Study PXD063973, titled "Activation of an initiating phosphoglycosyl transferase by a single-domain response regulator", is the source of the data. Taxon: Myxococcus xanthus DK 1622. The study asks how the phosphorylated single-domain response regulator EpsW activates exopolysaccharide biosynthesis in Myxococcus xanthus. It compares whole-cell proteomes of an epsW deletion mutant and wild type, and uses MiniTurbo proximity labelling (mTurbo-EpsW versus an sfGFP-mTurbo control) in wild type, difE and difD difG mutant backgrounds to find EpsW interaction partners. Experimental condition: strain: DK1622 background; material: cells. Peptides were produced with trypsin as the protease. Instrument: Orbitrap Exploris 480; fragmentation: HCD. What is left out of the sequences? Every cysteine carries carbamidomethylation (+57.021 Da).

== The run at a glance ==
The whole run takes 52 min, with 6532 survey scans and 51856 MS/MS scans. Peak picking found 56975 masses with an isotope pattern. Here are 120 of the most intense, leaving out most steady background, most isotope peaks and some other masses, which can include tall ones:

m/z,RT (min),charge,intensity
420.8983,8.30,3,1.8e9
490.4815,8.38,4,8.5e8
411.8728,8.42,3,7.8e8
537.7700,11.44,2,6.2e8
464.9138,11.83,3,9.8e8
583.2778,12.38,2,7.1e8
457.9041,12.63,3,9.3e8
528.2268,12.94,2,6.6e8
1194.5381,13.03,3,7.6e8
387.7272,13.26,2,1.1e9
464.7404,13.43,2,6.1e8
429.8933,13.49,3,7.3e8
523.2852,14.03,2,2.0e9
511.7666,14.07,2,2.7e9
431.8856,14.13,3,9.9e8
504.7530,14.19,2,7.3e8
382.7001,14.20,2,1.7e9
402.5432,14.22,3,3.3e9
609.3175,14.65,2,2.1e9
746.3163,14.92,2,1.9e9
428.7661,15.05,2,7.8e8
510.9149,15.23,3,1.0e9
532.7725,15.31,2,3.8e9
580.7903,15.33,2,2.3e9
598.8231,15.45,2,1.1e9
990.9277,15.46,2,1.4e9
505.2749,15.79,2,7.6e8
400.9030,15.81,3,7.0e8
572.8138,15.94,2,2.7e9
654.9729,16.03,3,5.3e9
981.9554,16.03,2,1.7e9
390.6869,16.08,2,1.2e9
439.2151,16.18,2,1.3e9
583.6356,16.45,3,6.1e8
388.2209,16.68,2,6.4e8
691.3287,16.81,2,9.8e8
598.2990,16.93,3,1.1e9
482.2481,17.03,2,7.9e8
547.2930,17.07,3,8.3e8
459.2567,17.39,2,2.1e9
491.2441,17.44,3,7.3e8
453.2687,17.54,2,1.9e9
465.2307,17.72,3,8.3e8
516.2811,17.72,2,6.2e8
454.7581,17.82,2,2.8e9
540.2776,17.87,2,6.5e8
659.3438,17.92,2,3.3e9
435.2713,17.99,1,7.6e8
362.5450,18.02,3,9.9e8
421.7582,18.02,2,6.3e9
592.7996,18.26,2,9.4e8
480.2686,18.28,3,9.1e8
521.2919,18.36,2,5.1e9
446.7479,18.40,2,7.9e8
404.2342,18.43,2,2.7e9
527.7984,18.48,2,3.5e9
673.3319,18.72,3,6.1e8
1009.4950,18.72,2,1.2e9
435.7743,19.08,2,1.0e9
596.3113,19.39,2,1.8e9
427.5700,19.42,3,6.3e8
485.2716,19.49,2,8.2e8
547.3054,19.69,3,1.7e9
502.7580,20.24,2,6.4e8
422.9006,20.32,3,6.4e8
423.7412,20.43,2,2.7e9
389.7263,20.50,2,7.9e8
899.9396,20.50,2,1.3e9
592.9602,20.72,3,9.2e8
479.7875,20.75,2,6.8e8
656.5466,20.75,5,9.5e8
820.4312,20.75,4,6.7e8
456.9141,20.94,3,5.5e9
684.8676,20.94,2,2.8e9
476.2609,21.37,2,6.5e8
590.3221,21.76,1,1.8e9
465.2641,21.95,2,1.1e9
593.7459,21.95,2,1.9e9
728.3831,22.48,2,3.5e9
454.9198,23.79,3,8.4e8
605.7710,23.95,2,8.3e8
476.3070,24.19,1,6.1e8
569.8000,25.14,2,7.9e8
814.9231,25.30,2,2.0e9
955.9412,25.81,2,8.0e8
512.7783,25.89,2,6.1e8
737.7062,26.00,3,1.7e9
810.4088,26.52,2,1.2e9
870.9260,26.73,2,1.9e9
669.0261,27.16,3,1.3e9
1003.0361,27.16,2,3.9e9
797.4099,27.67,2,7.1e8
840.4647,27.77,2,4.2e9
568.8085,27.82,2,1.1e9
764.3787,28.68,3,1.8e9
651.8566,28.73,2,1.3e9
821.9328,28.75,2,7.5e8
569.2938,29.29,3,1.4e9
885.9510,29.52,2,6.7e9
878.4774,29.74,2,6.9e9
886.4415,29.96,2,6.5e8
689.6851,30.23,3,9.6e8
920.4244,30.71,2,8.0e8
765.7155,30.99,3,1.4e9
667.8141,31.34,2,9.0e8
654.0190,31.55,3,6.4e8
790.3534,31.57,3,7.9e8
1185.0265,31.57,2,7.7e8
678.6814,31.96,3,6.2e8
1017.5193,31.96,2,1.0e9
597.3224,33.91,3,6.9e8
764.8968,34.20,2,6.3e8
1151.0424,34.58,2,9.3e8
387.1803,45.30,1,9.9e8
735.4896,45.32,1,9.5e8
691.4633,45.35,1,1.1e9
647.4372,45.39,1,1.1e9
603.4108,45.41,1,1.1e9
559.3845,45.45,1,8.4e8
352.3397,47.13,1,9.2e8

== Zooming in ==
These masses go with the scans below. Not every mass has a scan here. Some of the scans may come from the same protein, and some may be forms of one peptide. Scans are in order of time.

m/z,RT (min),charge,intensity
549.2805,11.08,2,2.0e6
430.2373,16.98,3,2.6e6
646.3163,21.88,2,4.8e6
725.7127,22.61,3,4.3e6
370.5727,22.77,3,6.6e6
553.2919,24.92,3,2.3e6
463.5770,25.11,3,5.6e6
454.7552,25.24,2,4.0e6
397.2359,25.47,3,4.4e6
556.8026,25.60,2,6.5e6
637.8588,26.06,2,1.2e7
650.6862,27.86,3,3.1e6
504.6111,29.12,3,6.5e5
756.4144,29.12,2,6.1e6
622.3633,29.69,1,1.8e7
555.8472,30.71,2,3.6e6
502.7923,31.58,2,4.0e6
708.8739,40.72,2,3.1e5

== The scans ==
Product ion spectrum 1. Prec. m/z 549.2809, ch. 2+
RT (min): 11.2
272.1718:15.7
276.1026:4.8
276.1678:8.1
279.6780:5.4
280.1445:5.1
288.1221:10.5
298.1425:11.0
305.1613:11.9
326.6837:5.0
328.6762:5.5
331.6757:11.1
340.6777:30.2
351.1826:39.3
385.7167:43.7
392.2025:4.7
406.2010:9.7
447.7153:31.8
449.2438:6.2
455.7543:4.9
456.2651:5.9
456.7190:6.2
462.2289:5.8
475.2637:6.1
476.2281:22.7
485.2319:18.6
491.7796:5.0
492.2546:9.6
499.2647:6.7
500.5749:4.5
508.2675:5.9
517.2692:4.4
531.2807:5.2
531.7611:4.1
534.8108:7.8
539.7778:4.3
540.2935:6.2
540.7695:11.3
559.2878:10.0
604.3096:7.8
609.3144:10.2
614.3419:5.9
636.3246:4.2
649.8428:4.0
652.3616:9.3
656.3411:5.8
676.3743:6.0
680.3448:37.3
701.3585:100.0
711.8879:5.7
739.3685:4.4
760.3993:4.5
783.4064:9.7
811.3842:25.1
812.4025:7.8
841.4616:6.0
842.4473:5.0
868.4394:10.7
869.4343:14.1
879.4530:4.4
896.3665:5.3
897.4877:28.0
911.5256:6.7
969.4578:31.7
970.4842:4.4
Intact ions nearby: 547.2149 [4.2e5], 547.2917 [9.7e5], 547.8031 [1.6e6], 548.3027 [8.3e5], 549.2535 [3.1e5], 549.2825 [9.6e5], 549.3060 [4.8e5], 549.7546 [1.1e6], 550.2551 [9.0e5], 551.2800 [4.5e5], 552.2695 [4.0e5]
Rank 1: AEPVPEAQTR
Probability: 99%
Alternative assignments: none close
Peak assignments: 276.1678 y2; 298.1425 b3; 351.1826 y6^2; 392.2025 y7-NH3^2; 449.2438 y8^2; 475.2637 y4; 540.7695 parent-NH3^2; 604.3096 y5; 701.3585 y6; 783.4064 y7-NH3; 897.4877 y8

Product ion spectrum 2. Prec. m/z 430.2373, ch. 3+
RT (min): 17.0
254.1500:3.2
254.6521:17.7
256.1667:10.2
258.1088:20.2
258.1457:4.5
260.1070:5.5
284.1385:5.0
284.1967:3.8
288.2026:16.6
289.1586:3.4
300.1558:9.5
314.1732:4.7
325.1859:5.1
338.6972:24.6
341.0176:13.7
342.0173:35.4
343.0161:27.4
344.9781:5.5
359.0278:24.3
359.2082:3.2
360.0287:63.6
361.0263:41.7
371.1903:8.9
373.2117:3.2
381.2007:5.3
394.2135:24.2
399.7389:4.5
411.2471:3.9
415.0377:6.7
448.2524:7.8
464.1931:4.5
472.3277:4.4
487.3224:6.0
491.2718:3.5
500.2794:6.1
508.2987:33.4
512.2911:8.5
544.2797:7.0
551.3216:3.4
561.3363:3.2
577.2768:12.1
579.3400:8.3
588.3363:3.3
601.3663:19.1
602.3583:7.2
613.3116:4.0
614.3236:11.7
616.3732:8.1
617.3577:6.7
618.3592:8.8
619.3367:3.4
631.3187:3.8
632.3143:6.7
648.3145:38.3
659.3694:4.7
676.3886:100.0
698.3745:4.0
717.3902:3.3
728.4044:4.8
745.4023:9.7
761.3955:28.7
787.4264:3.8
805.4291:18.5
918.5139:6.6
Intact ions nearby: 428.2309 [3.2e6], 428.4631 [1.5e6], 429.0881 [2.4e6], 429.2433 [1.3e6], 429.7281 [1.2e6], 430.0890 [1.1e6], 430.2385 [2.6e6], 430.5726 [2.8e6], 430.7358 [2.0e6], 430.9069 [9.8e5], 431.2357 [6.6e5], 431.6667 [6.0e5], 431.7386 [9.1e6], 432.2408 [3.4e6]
Rank 1: LDAALEPAPHVR
Probability: 99%
Alternative assignments: none close
Peak assignments: 254.6521 y4^2; 256.1667 AAL internal; 258.1088 DAA internal; 300.1558 b3; 314.1732 ALE internal; 338.6972 y6^2; 371.1903 b4; 394.2135 y3-NH3; 411.2471 y3; 491.2718 y4-NH3; 508.2987 y4; 579.3400 y5; 613.3116 b6; 659.3694 y6-NH3; 676.3886 y6; 787.4264 y7-H2O; 805.4291 y7; 918.5139 y8

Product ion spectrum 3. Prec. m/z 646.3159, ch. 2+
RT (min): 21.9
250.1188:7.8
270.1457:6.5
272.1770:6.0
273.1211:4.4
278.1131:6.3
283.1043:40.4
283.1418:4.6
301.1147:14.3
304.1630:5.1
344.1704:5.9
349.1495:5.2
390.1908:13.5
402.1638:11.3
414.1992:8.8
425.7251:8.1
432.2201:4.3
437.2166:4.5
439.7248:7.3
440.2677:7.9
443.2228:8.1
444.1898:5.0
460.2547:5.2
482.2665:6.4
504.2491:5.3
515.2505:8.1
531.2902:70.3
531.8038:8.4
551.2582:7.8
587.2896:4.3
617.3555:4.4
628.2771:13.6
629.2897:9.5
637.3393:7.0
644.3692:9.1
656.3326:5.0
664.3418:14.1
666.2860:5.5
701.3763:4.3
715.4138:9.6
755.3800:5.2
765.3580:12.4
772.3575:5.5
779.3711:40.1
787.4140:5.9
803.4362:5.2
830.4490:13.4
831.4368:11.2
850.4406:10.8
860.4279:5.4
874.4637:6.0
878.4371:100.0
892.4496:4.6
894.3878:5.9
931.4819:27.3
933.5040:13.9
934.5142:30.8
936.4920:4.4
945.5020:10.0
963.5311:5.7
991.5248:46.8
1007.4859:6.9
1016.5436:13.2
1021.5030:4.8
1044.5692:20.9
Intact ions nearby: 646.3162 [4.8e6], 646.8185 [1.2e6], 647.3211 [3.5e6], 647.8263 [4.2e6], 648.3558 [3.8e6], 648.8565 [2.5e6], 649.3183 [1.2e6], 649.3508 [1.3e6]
Rank 1: SCLTDALVQER
Probability: 99%
Alternative assignments: none close
Peak assignments: 304.1630 y2; 432.2201 y3; 444.1898 b4-H2O; 531.2902 y4; 644.3692 y5; 715.4138 y6; 830.4490 y7; 860.4279 b8; 931.4819 y8; 1044.5692 y9

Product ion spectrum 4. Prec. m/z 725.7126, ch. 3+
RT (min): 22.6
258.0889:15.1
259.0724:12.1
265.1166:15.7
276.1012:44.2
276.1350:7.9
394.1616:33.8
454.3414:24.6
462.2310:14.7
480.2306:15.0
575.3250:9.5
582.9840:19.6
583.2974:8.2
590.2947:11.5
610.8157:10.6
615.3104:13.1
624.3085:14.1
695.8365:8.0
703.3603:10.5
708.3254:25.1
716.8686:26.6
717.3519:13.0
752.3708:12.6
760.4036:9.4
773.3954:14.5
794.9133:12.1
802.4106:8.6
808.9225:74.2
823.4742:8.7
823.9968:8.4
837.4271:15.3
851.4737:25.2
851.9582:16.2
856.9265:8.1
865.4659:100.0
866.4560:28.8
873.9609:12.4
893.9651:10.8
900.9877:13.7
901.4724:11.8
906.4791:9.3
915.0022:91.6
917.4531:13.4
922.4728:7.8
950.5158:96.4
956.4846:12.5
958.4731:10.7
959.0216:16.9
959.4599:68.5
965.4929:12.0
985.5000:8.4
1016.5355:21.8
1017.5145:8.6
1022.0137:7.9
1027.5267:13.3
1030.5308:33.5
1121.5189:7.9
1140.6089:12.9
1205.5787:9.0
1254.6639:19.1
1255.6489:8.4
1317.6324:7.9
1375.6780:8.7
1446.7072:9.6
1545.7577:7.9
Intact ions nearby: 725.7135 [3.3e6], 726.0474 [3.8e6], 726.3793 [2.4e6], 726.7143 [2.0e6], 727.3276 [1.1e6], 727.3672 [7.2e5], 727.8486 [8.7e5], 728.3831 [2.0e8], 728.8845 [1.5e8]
Rank 1: ILKVESGNDAINPHGAIVACP
Probability: 99%
Alternative assignments: none close
Peak assignments: 258.0889 y2-H2O; 276.1012 y2; 454.3414 b4; 575.3250 PHGAIV internal; 773.3954 b15^2; 808.9225 b16^2; 823.4742 b8-H2O; 865.4659 b17^2; 906.4791 b18-NH3^2; 915.0022 b18^2; 950.5158 b19^2; 1022.0137 b20-NH3^2; 1027.5267 b10; 1030.5308 b20^2; 1140.6089 b11; 1254.6639 b12; 1317.6324 y13-NH3

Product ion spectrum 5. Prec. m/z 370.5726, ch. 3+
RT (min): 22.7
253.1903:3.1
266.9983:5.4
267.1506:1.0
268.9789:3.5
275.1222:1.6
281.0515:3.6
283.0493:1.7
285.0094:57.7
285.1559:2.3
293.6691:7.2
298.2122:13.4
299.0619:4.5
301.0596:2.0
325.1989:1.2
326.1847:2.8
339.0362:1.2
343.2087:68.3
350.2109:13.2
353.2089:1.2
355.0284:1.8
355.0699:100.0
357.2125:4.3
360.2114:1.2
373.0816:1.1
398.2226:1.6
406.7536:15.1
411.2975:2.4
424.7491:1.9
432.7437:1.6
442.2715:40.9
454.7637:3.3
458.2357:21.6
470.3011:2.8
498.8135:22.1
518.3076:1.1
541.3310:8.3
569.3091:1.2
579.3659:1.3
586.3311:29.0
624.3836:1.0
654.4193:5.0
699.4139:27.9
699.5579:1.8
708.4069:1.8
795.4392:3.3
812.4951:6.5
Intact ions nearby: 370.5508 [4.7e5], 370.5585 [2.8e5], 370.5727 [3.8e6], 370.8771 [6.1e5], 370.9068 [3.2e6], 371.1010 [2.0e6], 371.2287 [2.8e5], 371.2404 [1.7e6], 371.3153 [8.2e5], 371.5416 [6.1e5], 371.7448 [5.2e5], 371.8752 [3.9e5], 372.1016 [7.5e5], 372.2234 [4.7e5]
Rank 1: LLALLKDPAR
Probability: 99%
Alternative assignments: none close
Peak assignments: 285.1559 y5-NH3^2; 293.6691 y5^2; 298.2122 b3; 325.1989 y3-H2O; 326.1847 y3-NH3; 343.2087 y3; 350.2109 y6^2; 357.2125 LKD internal; 406.7536 y7^2; 411.2975 b4; 442.2715 y8^2; 458.2357 y4; 498.8135 y9^2; 569.3091 y5-NH3; 586.3311 y5; 699.4139 y6; 812.4951 y7

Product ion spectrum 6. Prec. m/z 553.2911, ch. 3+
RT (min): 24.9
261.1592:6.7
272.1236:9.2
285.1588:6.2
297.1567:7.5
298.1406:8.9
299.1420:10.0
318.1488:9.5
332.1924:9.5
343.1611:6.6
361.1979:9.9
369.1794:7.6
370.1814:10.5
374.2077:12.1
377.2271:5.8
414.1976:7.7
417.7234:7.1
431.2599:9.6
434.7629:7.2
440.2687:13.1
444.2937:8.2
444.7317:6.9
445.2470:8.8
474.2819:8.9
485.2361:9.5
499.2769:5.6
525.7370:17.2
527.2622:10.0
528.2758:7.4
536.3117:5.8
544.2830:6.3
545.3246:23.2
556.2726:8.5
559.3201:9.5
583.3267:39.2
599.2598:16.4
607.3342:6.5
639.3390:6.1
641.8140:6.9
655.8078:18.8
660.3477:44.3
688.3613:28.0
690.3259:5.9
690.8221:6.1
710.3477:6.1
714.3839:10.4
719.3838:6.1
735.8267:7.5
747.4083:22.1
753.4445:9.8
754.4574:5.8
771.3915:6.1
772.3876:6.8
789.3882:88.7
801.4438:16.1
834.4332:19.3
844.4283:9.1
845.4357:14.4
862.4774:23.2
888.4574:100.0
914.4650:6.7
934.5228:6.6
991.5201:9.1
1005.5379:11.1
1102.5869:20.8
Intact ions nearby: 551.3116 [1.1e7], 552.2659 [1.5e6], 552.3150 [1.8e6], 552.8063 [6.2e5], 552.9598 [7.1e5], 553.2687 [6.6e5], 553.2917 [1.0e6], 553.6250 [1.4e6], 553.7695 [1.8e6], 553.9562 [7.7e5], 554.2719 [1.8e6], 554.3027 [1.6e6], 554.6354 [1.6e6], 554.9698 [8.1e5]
Rank 1: AAAAAEAPGFLEQVGQK
Probability: 99%
Alternative assignments: none close
Peak assignments: 285.1588 b4; 332.1924 y3; 431.2599 y4; 485.2361 b6; 528.2758 a7; 556.2726 b7; 559.3201 y5; 688.3613 y6; 710.3477 b9; 801.4438 y7; 1005.5379 y9; 1102.5869 y10

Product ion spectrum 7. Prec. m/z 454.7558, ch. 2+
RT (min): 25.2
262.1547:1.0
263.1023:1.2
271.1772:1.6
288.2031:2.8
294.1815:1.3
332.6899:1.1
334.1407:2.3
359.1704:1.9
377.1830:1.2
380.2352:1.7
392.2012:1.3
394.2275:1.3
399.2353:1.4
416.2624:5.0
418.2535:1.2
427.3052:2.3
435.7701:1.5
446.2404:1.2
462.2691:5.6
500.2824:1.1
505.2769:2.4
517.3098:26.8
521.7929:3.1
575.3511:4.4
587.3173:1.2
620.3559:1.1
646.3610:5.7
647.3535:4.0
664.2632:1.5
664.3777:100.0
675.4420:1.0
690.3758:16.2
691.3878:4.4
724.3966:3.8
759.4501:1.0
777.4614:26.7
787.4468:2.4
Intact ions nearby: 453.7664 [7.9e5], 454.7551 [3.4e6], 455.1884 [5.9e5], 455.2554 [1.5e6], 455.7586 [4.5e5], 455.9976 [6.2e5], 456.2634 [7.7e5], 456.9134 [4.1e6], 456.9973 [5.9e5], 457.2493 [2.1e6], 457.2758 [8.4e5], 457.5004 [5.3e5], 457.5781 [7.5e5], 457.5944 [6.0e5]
Rank 1: MLFTQLR
Probability: 99%
Alternative assignments: none close
Peak assignments: 271.1772 y2-NH3; 288.2031 y2; 332.6899 y5^2; 359.1704 FTQ-H2O internal; 377.1830 FTQ internal; 392.2012 b3; 399.2353 y3-NH3; 416.2624 y3; 446.2404 parent-NH3^2; 500.2824 y4-NH3; 517.3098 y4; 646.3610 y5-H2O; 647.3535 y5-NH3; 664.3777 y5; 759.4501 y6-H2O; 777.4614 y6

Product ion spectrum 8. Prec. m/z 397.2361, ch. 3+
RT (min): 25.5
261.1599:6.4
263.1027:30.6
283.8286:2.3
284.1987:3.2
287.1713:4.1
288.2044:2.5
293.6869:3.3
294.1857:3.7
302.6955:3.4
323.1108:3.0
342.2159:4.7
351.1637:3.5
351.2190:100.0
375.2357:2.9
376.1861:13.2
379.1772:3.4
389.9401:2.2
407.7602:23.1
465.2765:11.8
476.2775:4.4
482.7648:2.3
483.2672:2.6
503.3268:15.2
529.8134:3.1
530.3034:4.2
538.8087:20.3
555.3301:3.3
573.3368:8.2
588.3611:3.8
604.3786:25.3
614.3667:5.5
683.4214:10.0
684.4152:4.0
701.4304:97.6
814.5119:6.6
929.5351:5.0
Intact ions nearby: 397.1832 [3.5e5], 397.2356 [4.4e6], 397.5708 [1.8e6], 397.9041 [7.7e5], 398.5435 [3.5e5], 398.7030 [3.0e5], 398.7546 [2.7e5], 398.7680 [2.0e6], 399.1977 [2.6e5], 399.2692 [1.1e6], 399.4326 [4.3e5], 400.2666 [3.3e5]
Rank 1: LFDLPTSLRK
Probability: 99%
Alternative assignments: none close
Peak assignments: 261.1599 b2; 263.1027 FD internal; 293.6869 y5-H2O^2; 302.6955 y5^2; 342.2159 y6-H2O^2; 351.2190 y6^2; 376.1861 b3; 407.7602 y7^2; 465.2765 y8^2; 503.3268 y4; 538.8087 y9^2; 604.3786 y5; 683.4214 y6-H2O; 701.4304 y6; 814.5119 y7; 929.5351 y8

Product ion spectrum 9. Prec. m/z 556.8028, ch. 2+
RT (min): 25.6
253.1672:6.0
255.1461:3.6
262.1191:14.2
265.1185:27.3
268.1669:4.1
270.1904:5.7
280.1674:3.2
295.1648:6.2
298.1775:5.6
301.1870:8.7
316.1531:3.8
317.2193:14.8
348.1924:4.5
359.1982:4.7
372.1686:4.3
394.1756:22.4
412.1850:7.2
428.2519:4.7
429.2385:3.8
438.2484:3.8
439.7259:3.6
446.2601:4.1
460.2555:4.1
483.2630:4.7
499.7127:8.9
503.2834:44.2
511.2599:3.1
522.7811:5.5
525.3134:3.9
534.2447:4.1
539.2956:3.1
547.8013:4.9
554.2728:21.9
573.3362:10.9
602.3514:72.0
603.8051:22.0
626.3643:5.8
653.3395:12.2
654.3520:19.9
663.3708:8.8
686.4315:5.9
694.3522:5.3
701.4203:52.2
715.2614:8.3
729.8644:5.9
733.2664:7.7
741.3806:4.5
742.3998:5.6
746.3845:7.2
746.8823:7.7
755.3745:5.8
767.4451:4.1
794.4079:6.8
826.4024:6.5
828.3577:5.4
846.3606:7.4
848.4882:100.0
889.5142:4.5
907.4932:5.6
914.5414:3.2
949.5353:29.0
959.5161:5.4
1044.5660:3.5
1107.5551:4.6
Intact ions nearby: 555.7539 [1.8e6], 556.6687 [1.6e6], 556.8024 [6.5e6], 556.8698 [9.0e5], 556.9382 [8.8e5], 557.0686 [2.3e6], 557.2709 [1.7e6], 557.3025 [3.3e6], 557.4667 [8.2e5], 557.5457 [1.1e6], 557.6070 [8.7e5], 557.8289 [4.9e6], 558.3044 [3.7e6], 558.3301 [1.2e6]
Rank 1: YTFVVGEGLK
Probability: 99%
Alternative assignments: none close
Peak assignments: 265.1185 b2; 317.2193 y3; 348.1924 TFV internal; 394.1756 b3-H2O; 412.1850 b3; 428.2519 y4-H2O; 429.2385 y4-NH3; 446.2601 y4; 483.2630 a4; 503.2834 y5; 511.2599 b4; 547.8013 parent-H2O^2; 602.3514 y6; 701.4203 y7; 848.4882 y8; 949.5353 y9
Looks chimeric with: LRPGTELAEDVHLGNFVETK, 4+, precursor 557.04. Ions: 270.1904 b2; 525.3134 b5; 767.4451 b7; 794.4079 y7; 907.4932 y8

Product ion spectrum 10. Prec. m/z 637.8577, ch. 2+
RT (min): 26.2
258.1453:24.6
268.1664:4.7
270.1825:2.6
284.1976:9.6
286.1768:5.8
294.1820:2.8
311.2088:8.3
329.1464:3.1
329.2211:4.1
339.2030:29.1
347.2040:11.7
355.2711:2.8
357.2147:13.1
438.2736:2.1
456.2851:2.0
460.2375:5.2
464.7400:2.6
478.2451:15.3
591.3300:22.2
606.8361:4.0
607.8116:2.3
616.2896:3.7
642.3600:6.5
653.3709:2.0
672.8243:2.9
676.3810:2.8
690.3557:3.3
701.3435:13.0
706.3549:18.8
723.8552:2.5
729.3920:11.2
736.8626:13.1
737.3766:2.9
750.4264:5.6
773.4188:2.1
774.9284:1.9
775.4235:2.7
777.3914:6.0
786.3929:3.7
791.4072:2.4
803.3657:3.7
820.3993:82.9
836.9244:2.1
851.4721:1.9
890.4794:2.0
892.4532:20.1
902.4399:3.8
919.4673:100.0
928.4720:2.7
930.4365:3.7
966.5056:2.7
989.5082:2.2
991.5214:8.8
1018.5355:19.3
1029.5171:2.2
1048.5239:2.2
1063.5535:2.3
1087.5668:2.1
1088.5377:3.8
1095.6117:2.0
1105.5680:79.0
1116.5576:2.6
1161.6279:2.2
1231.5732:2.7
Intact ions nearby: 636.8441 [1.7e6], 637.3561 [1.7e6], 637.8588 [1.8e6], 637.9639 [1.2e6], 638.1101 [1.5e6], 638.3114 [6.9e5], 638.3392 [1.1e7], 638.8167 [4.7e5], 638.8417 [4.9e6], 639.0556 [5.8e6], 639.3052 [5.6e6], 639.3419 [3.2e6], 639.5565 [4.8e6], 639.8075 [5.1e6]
Rank 1: LGIVYSPEGLAR
Probability: 90%
Alternative assignments: none close
Peak assignments: 284.1976 b3; 642.3600 y6; 729.3920 y7; 892.4532 y8; 991.5214 y9; 1161.6279 y11
Looks chimeric with: ILGVVTRPEGQVAFIDTPGIHQAK, 4+, precursor 637.36. Ions: 653.3709 y6; 750.4264 y7; 851.4721 y8; 966.5056 y9

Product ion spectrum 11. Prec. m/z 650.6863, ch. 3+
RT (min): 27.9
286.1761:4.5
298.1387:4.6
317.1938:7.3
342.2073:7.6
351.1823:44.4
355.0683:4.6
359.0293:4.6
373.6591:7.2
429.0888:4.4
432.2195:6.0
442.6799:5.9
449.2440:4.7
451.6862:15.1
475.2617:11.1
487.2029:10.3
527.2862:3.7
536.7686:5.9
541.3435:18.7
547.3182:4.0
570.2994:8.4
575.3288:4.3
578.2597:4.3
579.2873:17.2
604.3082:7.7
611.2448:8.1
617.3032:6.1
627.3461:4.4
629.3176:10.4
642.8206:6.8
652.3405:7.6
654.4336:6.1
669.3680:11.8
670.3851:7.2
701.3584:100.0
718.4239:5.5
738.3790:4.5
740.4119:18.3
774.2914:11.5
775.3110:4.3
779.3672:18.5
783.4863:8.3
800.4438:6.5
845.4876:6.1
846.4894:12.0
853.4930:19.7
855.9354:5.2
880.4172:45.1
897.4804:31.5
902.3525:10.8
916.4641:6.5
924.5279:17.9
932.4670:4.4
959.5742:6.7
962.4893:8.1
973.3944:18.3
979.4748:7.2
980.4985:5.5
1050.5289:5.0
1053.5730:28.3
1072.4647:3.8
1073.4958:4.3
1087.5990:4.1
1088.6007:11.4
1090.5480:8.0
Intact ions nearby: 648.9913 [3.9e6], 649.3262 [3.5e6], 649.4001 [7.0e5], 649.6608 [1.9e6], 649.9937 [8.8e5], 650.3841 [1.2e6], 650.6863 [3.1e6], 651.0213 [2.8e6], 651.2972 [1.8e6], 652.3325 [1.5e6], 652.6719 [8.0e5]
Against scan 1, the neutral mass is about 852.49 Da heavier. The peaks in common include scan 1's y4, y5, y6, y6^2, y8 and y8^2.
Rank 1: TAFHLVALAEPVPEAQTR
Probability: 99%
Alternative assignments: none close
Peak assignments: 298.1387 AEP internal; 351.1823 y6^2; 449.2440 y8^2; 475.2617 y4; 527.2862 b10^2; 570.2994 b5; 604.3082 y5; 669.3680 b6; 701.3584 y6; 740.4119 b7; 853.4930 b8; 897.4804 y8; 924.5279 b9; 1053.5730 b10
Looks chimeric with: TGHEDAYQAVTEAFDAAR, 3+, precursor 651.30. Ions: 317.1938 y3; 432.2195 y4; 579.2873 y5; 611.2448 b6; 779.3672 y7; 880.4172 y8; 973.3944 b9; 1072.4647 b10

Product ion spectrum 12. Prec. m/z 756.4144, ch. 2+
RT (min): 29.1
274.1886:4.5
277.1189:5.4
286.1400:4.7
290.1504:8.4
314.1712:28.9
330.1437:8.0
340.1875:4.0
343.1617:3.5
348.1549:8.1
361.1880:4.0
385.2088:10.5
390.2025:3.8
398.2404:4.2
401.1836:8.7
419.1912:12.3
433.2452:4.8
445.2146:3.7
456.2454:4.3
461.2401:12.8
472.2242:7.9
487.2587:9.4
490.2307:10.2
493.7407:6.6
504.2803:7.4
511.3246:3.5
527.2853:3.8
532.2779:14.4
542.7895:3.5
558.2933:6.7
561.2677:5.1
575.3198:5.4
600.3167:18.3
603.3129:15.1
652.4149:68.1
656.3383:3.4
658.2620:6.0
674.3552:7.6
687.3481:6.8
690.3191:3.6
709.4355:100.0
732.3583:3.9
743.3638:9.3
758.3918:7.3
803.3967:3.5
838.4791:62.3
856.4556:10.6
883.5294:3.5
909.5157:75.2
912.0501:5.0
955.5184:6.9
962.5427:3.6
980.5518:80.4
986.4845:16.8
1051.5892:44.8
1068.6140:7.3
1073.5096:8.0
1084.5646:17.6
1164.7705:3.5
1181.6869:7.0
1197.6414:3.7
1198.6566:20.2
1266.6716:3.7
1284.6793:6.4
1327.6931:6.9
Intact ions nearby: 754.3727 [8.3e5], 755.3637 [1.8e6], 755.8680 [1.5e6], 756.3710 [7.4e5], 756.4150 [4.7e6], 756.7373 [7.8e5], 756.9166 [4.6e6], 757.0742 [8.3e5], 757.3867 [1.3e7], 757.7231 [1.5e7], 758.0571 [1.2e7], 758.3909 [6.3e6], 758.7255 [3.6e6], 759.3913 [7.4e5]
Rank 1: ALEFAAAEGPPALVR
Probability: 99%
Alternative assignments: none close
Peak assignments: 274.1886 y2; 277.1189 EF internal; 290.1504 FAA internal; 314.1712 b3; 330.1437 EFA-H2O internal; 343.1617 AAAE internal; 348.1549 EFA internal; 361.1880 FAAA internal; 390.2025 LEF internal; 419.1912 EFAA internal; 433.2452 a4; 461.2401 b4; 504.2803 a5; 532.2779 b5; 575.3198 a6; 603.3129 b6; 652.4149 y6; 656.3383 b7-H2O; 674.3552 b7; 709.4355 y7; 803.3967 b8; 838.4791 y8; 909.5157 y9; 962.5427 y10-H2O; 980.5518 y10; 1051.5892 y11; 1198.6566 y12; 1327.6931 y13
Looks chimeric with: ARTEGLDLVEISPMASPPVCK, 3+, precursor 757.39. Ions: 600.3167 y5; 687.3481 y6; 743.3638 b7; 758.3918 y7; 856.4556 b8; 955.5184 b9; 986.4845 y9; 1073.5096 y10; 1084.5646 b10; 1197.6414 b11; 1284.6793 b12

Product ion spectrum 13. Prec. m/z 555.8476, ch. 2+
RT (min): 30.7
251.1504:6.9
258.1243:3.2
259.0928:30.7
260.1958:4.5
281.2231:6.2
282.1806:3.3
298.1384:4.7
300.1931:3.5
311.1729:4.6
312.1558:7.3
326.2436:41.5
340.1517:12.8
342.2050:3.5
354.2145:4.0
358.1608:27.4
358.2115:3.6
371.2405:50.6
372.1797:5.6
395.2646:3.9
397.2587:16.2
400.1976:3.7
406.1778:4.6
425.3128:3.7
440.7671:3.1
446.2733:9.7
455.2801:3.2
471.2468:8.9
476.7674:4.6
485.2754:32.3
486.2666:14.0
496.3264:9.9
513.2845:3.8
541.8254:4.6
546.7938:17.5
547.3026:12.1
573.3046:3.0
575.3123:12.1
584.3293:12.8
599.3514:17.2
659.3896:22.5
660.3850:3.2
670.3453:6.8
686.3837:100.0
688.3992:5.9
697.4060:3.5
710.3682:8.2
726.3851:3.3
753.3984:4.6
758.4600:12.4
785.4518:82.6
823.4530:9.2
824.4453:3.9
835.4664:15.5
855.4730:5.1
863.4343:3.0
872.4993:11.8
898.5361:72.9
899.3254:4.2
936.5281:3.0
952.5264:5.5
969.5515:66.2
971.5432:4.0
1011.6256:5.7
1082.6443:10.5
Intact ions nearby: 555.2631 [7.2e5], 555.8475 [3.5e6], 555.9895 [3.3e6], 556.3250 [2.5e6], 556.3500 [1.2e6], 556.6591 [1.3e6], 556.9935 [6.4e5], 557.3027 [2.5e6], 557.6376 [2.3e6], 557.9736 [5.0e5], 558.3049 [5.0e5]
Rank 1: VLLVSLDPVR
Probability: 99%
Alternative assignments: none close
Peak assignments: 282.1806 LVS-H2O internal; 300.1931 LVS internal; 312.1558 DPV internal; 326.2436 b3; 354.2145 y3-NH3; 371.2405 y3; 425.3128 b4; 440.7671 y8-H2O^2; 486.2666 y4; 599.3514 y5; 686.3837 y6; 785.4518 y7; 898.5361 y8; 1011.6256 y9
Looks chimeric with: LIEEVLPNVYVHLK, 3+, precursor 555.99. Ions: 260.1958 y2; 397.2587 y3; 496.3264 y4; 584.3293 b5; 659.3896 y5; 758.4600 y6; 872.4993 y7; 969.5515 y8

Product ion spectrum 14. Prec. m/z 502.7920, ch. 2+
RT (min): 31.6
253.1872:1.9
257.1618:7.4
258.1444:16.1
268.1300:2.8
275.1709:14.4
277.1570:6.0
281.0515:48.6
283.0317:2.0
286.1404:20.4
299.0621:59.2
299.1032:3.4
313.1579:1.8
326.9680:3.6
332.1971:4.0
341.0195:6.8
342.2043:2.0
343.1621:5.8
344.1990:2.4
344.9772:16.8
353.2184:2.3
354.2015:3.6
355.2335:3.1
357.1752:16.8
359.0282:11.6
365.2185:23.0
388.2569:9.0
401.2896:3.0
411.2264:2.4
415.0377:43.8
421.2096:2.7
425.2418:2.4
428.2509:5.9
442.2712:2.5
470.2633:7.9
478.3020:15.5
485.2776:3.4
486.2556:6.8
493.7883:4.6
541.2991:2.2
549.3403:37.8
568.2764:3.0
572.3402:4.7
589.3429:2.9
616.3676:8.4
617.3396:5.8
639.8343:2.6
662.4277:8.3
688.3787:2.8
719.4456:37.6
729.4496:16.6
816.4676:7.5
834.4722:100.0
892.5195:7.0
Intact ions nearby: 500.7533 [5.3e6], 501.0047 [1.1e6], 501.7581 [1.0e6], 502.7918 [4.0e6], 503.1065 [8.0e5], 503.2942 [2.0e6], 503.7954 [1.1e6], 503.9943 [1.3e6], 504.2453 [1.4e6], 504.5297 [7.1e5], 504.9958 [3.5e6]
Rank 1: GLDGLALFAK
Probability: 99%
Alternative assignments: none close
Peak assignments: 258.1444 a3; 268.1300 b3-H2O; 275.1709 y5^2; 286.1404 b3; 332.1971 ALF internal; 343.1621 b4; 355.2335 GLAL internal; 357.1752 DGLA internal; 365.2185 y3; 478.3020 y4; 493.7883 parent-H2O^2; 549.3403 y5; 662.4277 y6; 719.4456 y7; 816.4676 y8-H2O; 834.4722 y8

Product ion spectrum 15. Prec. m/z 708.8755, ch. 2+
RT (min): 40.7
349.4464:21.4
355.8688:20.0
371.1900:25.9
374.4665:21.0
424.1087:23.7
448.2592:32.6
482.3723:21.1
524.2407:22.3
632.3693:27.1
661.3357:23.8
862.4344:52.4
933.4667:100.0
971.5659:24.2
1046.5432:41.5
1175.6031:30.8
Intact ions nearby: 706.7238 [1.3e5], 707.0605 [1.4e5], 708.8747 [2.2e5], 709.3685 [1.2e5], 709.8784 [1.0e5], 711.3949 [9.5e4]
Rank 1: GLAELADDIAGMIK
Probability: 90%
Alternative assignments: none close
Peak assignments: 371.1900 b4; 448.2592 y4; 632.3693 y6; 862.4344 y8; 933.4667 y9; 1046.5432 y10; 1175.6031 y11

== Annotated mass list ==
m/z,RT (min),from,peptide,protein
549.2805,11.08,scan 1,AEPVPEAQTR,arsenite-transporting ATPase (Q1D553)
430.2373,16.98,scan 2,LDAALEPAPHVR,Enoyl-CoA hydratase/isomerase family protein (Q1D0U1)
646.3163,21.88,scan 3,SCLTDALVQER,arsenite-transporting ATPase (Q1D553)
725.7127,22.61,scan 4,ILKVESGNDAINPHGAIVACP,thioredoxin-dependent peroxiredoxin (Q1CYT8)
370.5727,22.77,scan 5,LLALLKDPAR,arsenite-transporting ATPase (Q1D553)
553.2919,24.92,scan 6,AAAAAEAPGFLEQVGQK,arsenite-transporting ATPase (Q1D553)
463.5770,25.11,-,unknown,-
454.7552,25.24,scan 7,MLFTQLR,arsenite-transporting ATPase (Q1D553)
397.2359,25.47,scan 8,LFDLPTSLRK,arsenite-transporting ATPase (Q1D553)
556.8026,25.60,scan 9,YTFVVGEGLK,thioredoxin-dependent peroxiredoxin (Q1CYT8)
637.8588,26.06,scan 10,LGIVYSPEGLAR,Enoyl-CoA hydratase/isomerase family protein (Q1D0U1)
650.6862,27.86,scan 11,TAFHLVALAEPVPEAQTR,arsenite-transporting ATPase (Q1D553)
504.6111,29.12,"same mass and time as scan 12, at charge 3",ALEFAAAEGPPALVR,arsenite-transporting ATPase (Q1D553)
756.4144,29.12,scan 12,ALEFAAAEGPPALVR,arsenite-transporting ATPase (Q1D553)
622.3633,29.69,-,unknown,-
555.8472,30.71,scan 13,VLLVSLDPVR,arsenite-transporting ATPase (Q1D553)
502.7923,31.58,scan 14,GLDGLALFAK,arsenite-transporting ATPase (Q1D553)
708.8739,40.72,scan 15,GLAELADDIAGMIK,arsenite-transporting ATPase (Q1D553)

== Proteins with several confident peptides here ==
- Scans 1, 3, 5, 6, 7, 8, 11, 12, 13, 14 and 15: 11 peptides of arsenite-transporting ATPase (MXAN_4041, Q1D553). These scans cover residues 38-47, 155-164, 186-202, 206-240, 298-307, 317-331, 470-480 and 522-535 of its 655 residues.
- Scans 2 and 10: 2 peptides of Enoyl-CoA hydratase/isomerase family protein (MXAN_5593, Q1D0U1). These scans cover residues 42-53 and 138-149 of its 260 residues.
- Scans 4 and 9: 2 peptides of thioredoxin-dependent peroxiredoxin (MXAN_6310, Q1CYT8). These scans cover residues 129-159 of its 176 residues.